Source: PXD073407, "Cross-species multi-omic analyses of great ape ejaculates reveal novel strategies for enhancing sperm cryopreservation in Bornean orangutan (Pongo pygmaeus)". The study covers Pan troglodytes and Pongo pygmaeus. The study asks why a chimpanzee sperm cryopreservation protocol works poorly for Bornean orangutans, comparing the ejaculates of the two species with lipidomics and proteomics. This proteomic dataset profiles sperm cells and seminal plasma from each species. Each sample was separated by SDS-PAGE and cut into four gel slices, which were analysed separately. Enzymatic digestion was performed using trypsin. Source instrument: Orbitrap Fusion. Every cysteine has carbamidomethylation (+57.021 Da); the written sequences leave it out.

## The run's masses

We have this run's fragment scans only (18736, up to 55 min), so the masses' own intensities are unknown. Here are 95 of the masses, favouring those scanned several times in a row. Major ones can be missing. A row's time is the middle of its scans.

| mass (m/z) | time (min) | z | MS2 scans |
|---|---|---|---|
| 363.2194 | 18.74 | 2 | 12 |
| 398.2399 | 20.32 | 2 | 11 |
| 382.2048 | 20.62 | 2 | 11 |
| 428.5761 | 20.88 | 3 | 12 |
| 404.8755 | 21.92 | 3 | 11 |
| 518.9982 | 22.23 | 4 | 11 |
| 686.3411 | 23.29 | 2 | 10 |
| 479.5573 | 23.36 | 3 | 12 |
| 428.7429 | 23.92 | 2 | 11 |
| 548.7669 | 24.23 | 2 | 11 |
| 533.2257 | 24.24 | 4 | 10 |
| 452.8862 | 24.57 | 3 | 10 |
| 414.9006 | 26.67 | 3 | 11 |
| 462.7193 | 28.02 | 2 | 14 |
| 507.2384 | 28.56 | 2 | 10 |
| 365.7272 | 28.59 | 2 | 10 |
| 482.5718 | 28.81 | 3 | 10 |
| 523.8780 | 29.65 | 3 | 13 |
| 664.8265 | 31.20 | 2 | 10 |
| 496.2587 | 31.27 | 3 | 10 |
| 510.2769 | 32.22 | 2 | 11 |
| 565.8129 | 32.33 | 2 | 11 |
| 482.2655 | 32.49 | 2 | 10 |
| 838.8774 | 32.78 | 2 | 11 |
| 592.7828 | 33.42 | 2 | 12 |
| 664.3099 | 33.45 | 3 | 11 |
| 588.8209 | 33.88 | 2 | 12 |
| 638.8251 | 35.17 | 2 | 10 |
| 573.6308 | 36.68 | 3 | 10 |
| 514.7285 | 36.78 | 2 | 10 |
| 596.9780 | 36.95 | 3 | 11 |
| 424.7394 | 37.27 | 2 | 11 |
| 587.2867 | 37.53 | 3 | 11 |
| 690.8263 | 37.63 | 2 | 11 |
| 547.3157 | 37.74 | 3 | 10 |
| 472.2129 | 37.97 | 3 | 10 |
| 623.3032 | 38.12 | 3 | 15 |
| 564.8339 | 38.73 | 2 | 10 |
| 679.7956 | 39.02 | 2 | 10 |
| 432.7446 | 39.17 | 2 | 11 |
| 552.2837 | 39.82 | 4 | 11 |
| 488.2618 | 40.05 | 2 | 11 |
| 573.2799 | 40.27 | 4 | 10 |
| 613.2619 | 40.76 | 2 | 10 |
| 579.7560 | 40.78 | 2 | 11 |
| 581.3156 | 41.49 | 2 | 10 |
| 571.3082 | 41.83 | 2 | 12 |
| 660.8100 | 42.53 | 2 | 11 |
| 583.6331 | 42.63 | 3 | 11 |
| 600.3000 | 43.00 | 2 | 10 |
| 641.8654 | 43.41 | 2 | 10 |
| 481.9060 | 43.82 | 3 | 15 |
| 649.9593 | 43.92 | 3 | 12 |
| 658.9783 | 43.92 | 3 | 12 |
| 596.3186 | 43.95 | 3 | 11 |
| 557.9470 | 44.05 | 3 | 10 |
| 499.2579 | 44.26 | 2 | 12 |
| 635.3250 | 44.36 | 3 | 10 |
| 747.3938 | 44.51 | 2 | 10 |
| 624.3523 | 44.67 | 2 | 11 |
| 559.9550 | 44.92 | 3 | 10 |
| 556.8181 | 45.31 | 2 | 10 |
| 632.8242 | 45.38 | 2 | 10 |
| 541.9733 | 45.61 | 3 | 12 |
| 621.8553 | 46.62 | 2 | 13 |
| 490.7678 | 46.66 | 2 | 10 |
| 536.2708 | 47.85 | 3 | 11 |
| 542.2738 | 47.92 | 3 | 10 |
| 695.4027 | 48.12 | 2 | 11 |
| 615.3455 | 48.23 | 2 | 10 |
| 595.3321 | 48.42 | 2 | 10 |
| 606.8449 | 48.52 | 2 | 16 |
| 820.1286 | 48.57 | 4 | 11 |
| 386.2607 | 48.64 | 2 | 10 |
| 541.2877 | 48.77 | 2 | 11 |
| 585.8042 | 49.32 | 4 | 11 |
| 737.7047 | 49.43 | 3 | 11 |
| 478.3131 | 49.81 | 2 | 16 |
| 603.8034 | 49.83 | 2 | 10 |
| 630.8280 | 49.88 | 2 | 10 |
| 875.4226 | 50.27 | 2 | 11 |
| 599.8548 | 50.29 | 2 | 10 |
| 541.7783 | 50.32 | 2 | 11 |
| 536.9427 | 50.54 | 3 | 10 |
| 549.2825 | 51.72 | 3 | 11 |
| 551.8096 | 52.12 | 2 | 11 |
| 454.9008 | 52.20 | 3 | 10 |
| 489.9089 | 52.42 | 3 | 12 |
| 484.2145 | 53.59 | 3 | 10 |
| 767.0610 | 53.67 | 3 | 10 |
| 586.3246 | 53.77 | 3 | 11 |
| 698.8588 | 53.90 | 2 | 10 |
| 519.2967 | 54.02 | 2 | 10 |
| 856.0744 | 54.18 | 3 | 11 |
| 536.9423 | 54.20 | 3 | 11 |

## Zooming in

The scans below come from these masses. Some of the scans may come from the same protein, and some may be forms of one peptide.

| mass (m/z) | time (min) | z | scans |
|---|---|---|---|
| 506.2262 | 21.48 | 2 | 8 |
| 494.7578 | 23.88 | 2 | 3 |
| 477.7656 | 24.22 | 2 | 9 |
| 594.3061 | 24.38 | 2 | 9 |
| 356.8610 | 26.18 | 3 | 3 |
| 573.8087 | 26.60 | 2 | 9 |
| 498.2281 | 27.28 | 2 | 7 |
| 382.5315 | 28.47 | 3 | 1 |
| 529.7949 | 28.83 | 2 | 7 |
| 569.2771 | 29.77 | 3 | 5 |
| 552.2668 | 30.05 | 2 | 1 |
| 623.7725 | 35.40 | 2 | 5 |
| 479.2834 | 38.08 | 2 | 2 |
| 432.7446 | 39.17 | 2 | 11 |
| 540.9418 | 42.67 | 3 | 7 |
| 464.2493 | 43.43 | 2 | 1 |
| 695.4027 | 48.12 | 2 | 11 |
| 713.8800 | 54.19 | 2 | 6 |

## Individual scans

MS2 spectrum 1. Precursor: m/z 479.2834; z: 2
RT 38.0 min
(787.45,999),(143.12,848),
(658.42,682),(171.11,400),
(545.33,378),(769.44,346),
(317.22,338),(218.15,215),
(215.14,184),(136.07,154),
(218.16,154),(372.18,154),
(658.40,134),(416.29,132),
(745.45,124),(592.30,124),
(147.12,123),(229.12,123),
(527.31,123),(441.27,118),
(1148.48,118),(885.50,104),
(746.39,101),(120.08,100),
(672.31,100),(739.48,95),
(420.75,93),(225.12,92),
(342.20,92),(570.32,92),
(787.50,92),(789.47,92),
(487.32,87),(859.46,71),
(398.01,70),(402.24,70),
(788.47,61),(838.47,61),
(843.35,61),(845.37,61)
Assignment: GLELEVVAK (prob. 99%)
Source protein: Dpy-19-like 2 (DPY19L2, H2Q6D7, Pan troglodytes)
Matched peaks: 147.12 y1, 317.22 y3, 416.29 y4, 545.33 y5, 658.42 y6, 787.45 y7, 171.11 b2, 527.31 y5-H2O, 769.44 y7-H2O, 143.12 a2, 342.20 internal LEV, 372.18 internal ELE

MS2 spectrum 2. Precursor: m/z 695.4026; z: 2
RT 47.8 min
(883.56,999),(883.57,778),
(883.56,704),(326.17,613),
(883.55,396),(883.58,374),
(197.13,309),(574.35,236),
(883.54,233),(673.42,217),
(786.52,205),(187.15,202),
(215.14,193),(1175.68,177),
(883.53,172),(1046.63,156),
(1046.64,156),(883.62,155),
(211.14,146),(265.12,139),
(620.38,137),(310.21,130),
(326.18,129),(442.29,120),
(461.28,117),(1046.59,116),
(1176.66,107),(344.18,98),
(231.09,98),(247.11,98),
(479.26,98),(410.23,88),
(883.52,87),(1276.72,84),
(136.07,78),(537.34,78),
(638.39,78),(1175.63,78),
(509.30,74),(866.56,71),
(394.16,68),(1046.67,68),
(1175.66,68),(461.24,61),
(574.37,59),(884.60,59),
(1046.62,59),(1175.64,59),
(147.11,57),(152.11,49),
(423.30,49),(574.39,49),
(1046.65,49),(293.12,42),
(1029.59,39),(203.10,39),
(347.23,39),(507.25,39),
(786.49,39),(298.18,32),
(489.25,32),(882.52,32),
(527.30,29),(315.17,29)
Assignment: LTEYPLVINTVK (prob. 99%)
Source protein: a variant or close relative of Dpy-19-like 2 (DPY19L2, H2Q6D7, Pan troglodytes)
Matched peaks: 147.11 y1, 347.23 y3, 461.28 y4, 574.35 y5, 673.42 y6, 786.52 y7, 883.56 y8, 442.29 y8^2+, 1046.62 y9, 1175.66 y10, 1276.72 y11, 215.14 b2, 344.18 b3, 507.25 b4, 1029.59 y9-NH3, 197.13 b2-H2O, 326.17 b3-H2O, 187.15 a2, 310.21 internal PLV, 394.16 internal TEY, 423.30 internal PLVI, 537.34 internal PLVIN, 638.39 internal PLVINT, 136.07 Y immonium

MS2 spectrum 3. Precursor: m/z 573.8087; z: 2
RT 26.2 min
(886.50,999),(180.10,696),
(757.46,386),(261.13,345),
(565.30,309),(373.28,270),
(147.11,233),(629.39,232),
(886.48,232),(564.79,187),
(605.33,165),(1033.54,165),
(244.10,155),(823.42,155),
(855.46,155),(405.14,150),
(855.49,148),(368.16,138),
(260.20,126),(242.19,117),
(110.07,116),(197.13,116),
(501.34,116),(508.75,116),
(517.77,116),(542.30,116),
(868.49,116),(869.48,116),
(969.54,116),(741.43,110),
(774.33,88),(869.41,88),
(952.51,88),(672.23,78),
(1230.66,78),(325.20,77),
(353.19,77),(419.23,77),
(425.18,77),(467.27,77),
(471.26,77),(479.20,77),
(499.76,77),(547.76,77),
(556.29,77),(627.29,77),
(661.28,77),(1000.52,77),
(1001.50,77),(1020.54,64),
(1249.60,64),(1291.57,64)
Assignment: LM[Oxidation]EQQGALLK (prob. 90%)
Source protein: Outer dense fiber protein 2 (ODF2, A0A6D2W3W4, Pan troglodytes)
Matched peaks: 147.11 y1, 373.28 y3, 501.34 y5, 629.39 y6, 757.46 y7, 886.50 y8, 1033.54 y9, 261.13 b2, 1000.52 b9, 868.49 y8-H2O, 869.48 y8-NH3, 969.54 y9-CH4SO, 508.75 y9-NH3^2+, 197.13 b2-CH4SO, 869.41 b8-H2O, 565.30 p-NH3^2+, 405.14 internal M[Oxidation]EQ

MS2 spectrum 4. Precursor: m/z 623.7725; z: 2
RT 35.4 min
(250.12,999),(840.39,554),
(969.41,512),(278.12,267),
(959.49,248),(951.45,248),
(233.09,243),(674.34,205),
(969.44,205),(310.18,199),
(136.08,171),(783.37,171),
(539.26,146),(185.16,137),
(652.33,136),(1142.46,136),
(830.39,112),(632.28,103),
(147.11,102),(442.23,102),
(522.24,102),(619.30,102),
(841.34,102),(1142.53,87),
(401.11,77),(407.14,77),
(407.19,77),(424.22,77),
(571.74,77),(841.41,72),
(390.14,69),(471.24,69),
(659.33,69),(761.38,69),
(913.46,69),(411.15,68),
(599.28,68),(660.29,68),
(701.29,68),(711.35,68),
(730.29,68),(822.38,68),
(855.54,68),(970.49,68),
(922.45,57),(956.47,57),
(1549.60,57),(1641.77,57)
Assignment: NYEGMIDNYK (prob. 99%)
Source protein: Outer dense fiber protein 2 (ODF2, A0A6D2W3W4, Pan troglodytes)
Matched peaks: 147.11 y1, 310.18 y2, 424.22 y3, 539.26 y4, 652.33 y5, 783.37 y6, 840.39 y7, 969.44 y8, 278.12 b2, 407.19 y3-NH3, 822.38 y7-H2O, 250.12 a2, 136.08 Y immonium

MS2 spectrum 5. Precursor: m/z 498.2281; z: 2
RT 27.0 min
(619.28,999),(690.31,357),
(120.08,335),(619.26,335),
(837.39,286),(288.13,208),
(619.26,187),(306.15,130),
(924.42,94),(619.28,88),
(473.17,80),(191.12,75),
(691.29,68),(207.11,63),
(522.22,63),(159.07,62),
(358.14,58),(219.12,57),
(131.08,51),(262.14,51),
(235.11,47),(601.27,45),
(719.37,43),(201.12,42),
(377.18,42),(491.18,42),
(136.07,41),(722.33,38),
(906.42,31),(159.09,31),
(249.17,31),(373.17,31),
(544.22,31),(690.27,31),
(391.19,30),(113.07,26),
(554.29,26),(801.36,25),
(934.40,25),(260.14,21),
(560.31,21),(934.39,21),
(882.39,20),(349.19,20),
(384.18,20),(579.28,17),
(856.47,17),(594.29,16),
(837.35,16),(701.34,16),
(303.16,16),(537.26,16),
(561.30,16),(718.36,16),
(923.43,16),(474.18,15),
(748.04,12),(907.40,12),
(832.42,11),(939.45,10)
Assignment: ASFAPMEDK (prob. 99%)
Source protein: Outer dense fiber protein 2 (ODF2, A0A6D2W3W4, Pan troglodytes)
Matched peaks: 262.14 y2, 391.19 y3, 522.22 y4, 619.28 y5, 690.31 y6, 837.39 y7, 924.42 y8, 159.07 b2, 306.15 b3, 377.18 b4, 373.17 y3-H2O, 601.27 y5-H2O, 907.40 y8-NH3, 288.13 b3-H2O, 131.08 a2, 358.14 internal PME, 473.17 internal PMED, 120.08 F immonium

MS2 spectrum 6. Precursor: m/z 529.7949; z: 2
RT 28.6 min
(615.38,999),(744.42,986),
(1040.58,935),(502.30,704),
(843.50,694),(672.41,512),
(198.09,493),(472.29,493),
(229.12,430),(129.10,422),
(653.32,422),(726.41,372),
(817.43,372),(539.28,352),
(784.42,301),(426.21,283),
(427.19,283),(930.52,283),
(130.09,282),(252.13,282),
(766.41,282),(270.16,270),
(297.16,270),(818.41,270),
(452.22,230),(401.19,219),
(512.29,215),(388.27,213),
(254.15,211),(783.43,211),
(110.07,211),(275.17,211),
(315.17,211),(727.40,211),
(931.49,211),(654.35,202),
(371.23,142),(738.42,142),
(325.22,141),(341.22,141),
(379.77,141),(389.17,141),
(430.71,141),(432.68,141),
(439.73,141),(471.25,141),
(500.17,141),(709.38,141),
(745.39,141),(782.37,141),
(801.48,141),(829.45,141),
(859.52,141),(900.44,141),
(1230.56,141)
Assignment: QSVEINLQK (prob. 99%)
Source protein: Calicin (CCIN, H2R6P2, Pan troglodytes)
Matched peaks: 275.17 y2, 502.30 y4, 615.38 y5, 744.42 y6, 843.50 y7, 930.52 y8, 315.17 b3, 784.42 b7, 129.10 y1-H2O, 130.09 y1-NH3, 371.23 y3-NH3, 726.41 y6-H2O, 727.40 y6-NH3, 198.09 b2-H2O, 297.16 b3-H2O, 426.21 b4-H2O, 427.19 b4-NH3, 539.28 b5-H2O, 653.32 b6-H2O, 766.41 b7-H2O

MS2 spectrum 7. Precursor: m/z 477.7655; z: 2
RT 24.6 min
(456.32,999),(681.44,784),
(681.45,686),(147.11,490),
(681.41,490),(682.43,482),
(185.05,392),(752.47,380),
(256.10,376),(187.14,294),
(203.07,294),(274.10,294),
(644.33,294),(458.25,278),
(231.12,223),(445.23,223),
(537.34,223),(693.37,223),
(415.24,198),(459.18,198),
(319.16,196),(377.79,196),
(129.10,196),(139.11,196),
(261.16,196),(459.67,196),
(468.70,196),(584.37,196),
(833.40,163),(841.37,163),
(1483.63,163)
Assignment: DSAPQPVLK (prob. 99%)
Source protein: SPANX N member 3 (Q6SJ81, Pongo pygmaeus)
Matched peaks: 147.11 y1, 456.32 y4, 584.37 y5, 681.44 y6, 752.47 y7, 274.10 b3, 129.10 y1-H2O, 185.05 b2-H2O

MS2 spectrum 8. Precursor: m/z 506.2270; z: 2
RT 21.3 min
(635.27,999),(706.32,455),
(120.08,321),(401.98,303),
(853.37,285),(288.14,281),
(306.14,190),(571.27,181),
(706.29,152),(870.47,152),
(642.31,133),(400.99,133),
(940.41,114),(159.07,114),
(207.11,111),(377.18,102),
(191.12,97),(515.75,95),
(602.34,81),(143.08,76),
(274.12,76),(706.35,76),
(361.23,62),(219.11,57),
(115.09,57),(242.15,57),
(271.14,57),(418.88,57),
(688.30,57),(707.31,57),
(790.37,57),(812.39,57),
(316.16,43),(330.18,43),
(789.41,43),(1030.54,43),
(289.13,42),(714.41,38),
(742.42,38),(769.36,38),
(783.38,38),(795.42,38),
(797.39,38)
Relative to scan 5, the neutral mass is about 16.00 Da heavier. Shared peaks include scan 5's b2, b3 and b4. Shifted by that mass: scan 5's y5 to 635.27, y6 to 706.32, y7 to 853.37, y8 to 940.41.
Assignment: ASFAPM[Oxidation]EDK (prob. 95%)
Source protein: Outer dense fiber protein 2 (ODF2, A0A6D2W3W4, Pan troglodytes)
Matched peaks: 635.27 y5, 706.32 y6, 853.37 y7, 940.41 y8, 159.07 b2, 306.14 b3, 377.18 b4, 571.27 y5-CH4SO, 642.31 y6-CH4SO, 688.30 y6-H2O, 288.14 b3-H2O, 219.11 internal FA, 120.08 F immonium

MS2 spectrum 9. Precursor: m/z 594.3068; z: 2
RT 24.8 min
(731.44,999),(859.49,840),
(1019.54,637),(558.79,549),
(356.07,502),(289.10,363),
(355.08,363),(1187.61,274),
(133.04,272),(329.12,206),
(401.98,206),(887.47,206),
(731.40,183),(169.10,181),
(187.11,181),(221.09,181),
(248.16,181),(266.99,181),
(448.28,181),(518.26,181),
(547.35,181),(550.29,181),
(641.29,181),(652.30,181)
Assignment: APCGAPSVTVTK (prob. 99%)
Source protein: Outer dense fiber protein 2 (ODF2, A0A6D2W3W4, Pan troglodytes)
Matched peaks: 248.16 y2, 448.28 y4, 547.35 y5, 731.44 y7, 859.49 y9, 1019.54 y10, 558.79 y11^2+, 169.10 b2, 1187.61 p, 289.10 internal CGA, 133.04 C(cam) immonium

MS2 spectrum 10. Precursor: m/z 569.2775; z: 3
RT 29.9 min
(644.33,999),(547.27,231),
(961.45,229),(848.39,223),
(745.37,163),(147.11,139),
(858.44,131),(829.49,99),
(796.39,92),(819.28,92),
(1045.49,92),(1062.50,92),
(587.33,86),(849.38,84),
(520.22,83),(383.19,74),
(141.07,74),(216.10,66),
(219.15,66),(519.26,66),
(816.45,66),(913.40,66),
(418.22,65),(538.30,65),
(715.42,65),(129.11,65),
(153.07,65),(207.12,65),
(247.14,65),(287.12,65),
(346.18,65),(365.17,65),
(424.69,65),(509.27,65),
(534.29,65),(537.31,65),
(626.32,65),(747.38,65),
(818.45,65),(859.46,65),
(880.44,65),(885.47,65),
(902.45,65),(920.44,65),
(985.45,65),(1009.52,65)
Assignment: NPPHCLEITPPSSEK (prob. 90%)
Source protein: Outer dense fiber protein 2 (ODF2, A0A6D2W3W4, Pan troglodytes)
Matched peaks: 147.11 y1, 547.27 y5, 644.33 y6, 745.37 y7, 858.44 y8, 796.39 y14^2+, 424.69 b7^2+, 961.45 b8, 1062.50 b9, 626.32 y6-H2O, 383.19 internal TPPS

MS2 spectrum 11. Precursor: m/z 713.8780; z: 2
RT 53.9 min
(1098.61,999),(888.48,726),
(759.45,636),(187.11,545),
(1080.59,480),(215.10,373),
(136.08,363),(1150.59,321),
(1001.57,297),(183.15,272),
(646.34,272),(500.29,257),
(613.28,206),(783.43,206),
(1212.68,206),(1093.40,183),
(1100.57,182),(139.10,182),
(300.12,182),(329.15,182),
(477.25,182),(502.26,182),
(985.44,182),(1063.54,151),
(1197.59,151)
Assignment: DVNPLELEQTIR (prob. 99%)
Source protein: Dynein axonemal intermediate chain 2 (CK820_G0039951, A0A2J8KC48, Pan troglodytes)
Matched peaks: 646.34 y5, 759.45 y6, 888.48 y7, 1001.57 y8, 1098.61 y9, 1212.68 y10, 215.10 b2, 329.15 b3, 500.29 y4-NH3, 1080.59 y9-H2O, 187.11 a2

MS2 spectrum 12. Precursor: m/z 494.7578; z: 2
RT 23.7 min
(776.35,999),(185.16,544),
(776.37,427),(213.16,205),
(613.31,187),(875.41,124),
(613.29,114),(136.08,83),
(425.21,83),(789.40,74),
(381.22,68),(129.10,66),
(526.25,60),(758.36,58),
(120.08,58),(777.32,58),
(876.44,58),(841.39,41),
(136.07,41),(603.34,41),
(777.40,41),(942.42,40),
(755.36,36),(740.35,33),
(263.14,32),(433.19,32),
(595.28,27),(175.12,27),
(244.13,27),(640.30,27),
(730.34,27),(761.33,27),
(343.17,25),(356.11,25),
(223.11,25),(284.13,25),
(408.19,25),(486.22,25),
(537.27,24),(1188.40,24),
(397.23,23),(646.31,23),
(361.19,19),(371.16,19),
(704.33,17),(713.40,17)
Assignment: IVYSTYSR (prob. 99%)
Source protein: Dpy-19-like 2 (DPY19L2, H2Q6D7, Pan troglodytes)
Matched peaks: 175.12 y1, 425.21 y3, 526.25 y4, 613.29 y5, 776.35 y6, 875.41 y7, 213.16 b2, 408.19 y3-NH3, 595.28 y5-H2O, 185.16 a2, 136.08 Y immonium

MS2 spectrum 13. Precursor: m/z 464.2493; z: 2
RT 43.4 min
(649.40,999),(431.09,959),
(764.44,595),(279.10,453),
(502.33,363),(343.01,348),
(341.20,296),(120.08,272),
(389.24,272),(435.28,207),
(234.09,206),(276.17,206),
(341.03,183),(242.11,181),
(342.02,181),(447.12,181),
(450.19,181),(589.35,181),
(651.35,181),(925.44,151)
Assignment: YDFLITR (prob. 99%)
Source protein: Dynein axonemal heavy chain 7 (DNAH7, H2QJ64, Pan troglodytes)
Matched peaks: 389.24 y3, 502.33 y4, 649.40 y5, 764.44 y6, 279.10 b2, 120.08 F immonium

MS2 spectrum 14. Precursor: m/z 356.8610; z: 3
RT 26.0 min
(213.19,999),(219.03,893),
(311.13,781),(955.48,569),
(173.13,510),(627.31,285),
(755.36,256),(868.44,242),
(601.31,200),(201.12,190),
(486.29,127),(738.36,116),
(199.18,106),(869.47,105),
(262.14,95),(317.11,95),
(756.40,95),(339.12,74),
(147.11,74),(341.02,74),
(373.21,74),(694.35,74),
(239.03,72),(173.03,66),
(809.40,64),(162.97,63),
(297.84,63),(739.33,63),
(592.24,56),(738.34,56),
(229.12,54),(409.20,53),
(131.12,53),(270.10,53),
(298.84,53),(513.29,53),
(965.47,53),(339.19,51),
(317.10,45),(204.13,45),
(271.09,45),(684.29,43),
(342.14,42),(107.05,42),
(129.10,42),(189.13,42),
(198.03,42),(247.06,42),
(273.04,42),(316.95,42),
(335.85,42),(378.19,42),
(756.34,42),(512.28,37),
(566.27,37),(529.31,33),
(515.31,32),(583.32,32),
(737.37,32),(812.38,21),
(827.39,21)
Assignment: ISLQDHLDK (prob. 99%)
Source protein: Hyaluronidase (SPAM1, A0A6D2XR10, Pan troglodytes)
Matched peaks: 147.11 y1, 262.14 y2, 512.28 y4, 627.31 y5, 755.36 y6, 868.44 y7, 955.48 y8, 201.12 b2, 694.35 b6, 738.34 y6-NH3, 173.13 a2

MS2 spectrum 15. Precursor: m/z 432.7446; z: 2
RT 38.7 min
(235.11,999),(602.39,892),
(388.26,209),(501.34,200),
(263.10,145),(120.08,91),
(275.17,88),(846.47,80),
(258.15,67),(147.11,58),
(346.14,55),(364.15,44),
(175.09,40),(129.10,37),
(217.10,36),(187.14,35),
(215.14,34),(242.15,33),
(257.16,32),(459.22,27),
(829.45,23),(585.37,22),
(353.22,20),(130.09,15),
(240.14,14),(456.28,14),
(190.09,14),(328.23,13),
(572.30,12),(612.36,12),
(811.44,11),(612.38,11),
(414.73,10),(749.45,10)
Assignment: DFTILQK (prob. 99%)
Source protein: Outer dense fiber protein 2 (ODF2, A0A6D2W3W4, Pan troglodytes)
Matched peaks: 147.11 y1, 275.17 y2, 388.26 y3, 501.34 y4, 602.39 y5, 749.45 y6, 263.10 b2, 364.15 b3, 129.10 y1-H2O, 130.09 y1-NH3, 258.15 y2-NH3, 346.14 b3-H2O, 459.22 b4-H2O, 572.30 b5-H2O, 235.11 a2, 242.15 internal LQ, 328.23 internal TIL, 120.08 F immonium

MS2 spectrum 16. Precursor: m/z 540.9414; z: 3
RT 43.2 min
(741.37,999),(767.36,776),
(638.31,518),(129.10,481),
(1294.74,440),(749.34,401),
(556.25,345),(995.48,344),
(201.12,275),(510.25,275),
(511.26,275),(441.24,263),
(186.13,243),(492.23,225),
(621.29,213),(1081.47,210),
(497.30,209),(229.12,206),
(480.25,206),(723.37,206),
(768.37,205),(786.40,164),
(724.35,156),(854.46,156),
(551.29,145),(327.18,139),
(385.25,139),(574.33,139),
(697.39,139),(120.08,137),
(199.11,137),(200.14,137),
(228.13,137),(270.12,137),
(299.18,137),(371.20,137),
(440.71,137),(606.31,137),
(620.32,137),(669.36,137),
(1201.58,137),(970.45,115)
Assignment: GKPTLEDLEQFSEK (prob. 90%)
Source protein: Hyaluronidase (SPAM1, A0A6D2XR10, Pan troglodytes)
Matched peaks: 510.25 y4, 638.31 y5, 767.36 y6, 995.48 y8, 186.13 b2, 741.37 b7, 854.46 b8, 129.10 y1-H2O, 621.29 y5-NH3, 749.34 y6-H2O, 723.37 b7-H2O, 724.35 b7-NH3, 120.08 F immonium

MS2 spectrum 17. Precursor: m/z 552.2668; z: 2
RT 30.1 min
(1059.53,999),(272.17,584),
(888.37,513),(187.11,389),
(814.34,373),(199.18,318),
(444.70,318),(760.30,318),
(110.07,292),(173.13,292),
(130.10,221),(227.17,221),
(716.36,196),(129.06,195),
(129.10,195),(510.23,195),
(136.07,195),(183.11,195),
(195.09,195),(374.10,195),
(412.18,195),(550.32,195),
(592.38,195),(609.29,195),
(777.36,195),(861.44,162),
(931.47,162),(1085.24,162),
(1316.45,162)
Assignment: no peptide assigned

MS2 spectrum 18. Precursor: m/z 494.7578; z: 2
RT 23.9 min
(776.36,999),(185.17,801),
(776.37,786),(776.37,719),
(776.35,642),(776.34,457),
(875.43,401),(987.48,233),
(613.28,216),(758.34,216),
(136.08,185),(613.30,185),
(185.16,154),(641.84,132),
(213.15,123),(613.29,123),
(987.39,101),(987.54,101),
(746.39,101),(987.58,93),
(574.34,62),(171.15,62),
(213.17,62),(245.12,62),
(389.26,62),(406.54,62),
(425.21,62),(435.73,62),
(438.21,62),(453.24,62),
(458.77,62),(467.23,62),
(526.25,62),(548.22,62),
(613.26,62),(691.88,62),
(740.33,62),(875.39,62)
Same precursor as scan 12 and at about the same time. Shared peaks include that scan's y3, y4, y5 and y6.
Assignment: IVYSTYSR (prob. 95%)
Source protein: Dpy-19-like 2 (DPY19L2, H2Q6D7, Pan troglodytes)
Matched peaks: 425.21 y3, 526.25 y4, 613.29 y5, 776.36 y6, 875.43 y7, 438.21 y7^2+, 245.12 y2-NH3, 758.34 y6-H2O, 185.17 a2

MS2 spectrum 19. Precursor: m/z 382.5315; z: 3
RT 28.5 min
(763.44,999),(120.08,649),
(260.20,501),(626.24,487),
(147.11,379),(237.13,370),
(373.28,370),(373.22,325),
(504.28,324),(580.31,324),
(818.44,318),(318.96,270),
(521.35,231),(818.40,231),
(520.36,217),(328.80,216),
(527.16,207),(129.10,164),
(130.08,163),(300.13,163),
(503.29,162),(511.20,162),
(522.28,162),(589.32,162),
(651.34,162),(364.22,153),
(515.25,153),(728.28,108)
Assignment: VHCNDFLIK (prob. 99%)
Source protein: Calicin (CCIN, H2R6P2, Pan troglodytes)
Matched peaks: 147.11 y1, 260.20 y2, 373.28 y3, 520.36 y4, 237.13 b2, 511.20 b4, 626.24 b5, 130.08 y1-NH3, 515.25 y8-NH3^2+, 120.08 F immonium

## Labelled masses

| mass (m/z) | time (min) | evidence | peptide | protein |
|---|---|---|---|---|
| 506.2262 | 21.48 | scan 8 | ASFAPM[Oxidation]EDK | ODF2 |
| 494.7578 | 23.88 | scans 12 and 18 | IVYSTYSR | DPY19L2 |
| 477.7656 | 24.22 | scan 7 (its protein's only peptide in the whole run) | DSAPQPVLK | SPANX N member 3 (Q6SJ81) (rests on one peptide) |
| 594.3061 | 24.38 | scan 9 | APCGAPSVTVTK | ODF2 |
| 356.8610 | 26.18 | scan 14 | ISLQDHLDK | SPAM1 |
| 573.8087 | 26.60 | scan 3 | LM[Oxidation]EQQGALLK | ODF2 |
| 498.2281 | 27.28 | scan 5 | ASFAPMEDK | ODF2 |
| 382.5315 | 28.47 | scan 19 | VHCNDFLIK | CCIN |
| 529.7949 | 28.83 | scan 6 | QSVEINLQK | CCIN |
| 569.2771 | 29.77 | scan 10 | NPPHCLEITPPSSEK | ODF2 |
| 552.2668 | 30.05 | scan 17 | unknown | - |
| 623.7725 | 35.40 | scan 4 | NYEGMIDNYK | ODF2 |
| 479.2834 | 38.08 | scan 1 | GLELEVVAK | DPY19L2 |
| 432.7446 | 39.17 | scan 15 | DFTILQK | ODF2 |
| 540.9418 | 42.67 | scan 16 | GKPTLEDLEQFSEK | SPAM1 |
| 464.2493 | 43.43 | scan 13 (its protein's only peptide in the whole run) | YDFLITR | DNAH7 (rests on one peptide) |
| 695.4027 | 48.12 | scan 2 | LTEYPLVINTVK | a variant or close relative of DPY19L2 |
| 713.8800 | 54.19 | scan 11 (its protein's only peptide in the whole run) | DVNPLELEQTIR | Dynein axonemal intermediate chain 2 (A0A2J8KC48) (rests on one peptide) |

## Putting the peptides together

- Scans 1, 2, 12 and 18: 3 peptides of Dpy-19-like 2 (DPY19L2, H2Q6D7, Pan troglodytes) or of its close relatives.
- Scans 3, 4, 5, 8, 9, 10 and 15: 6 peptides of Outer dense fiber protein 2 (ODF2, A0A6D2W3W4, Pan troglodytes). These scans cover residues 31-42, 84-98, 191-197, 286-295, 513-521 and 538-547 of its 829 residues.
- Scans 6 and 19: 2 peptides of Calicin (CCIN, H2R6P2, Pan troglodytes). These scans cover residues 118-126 and 486-494 of its 588 residues.
- Scans 14 and 16: 2 peptides of Hyaluronidase (SPAM1, A0A6D2XR10, Pan troglodytes). These scans cover residues 118-126 and 419-432 of its 511 residues.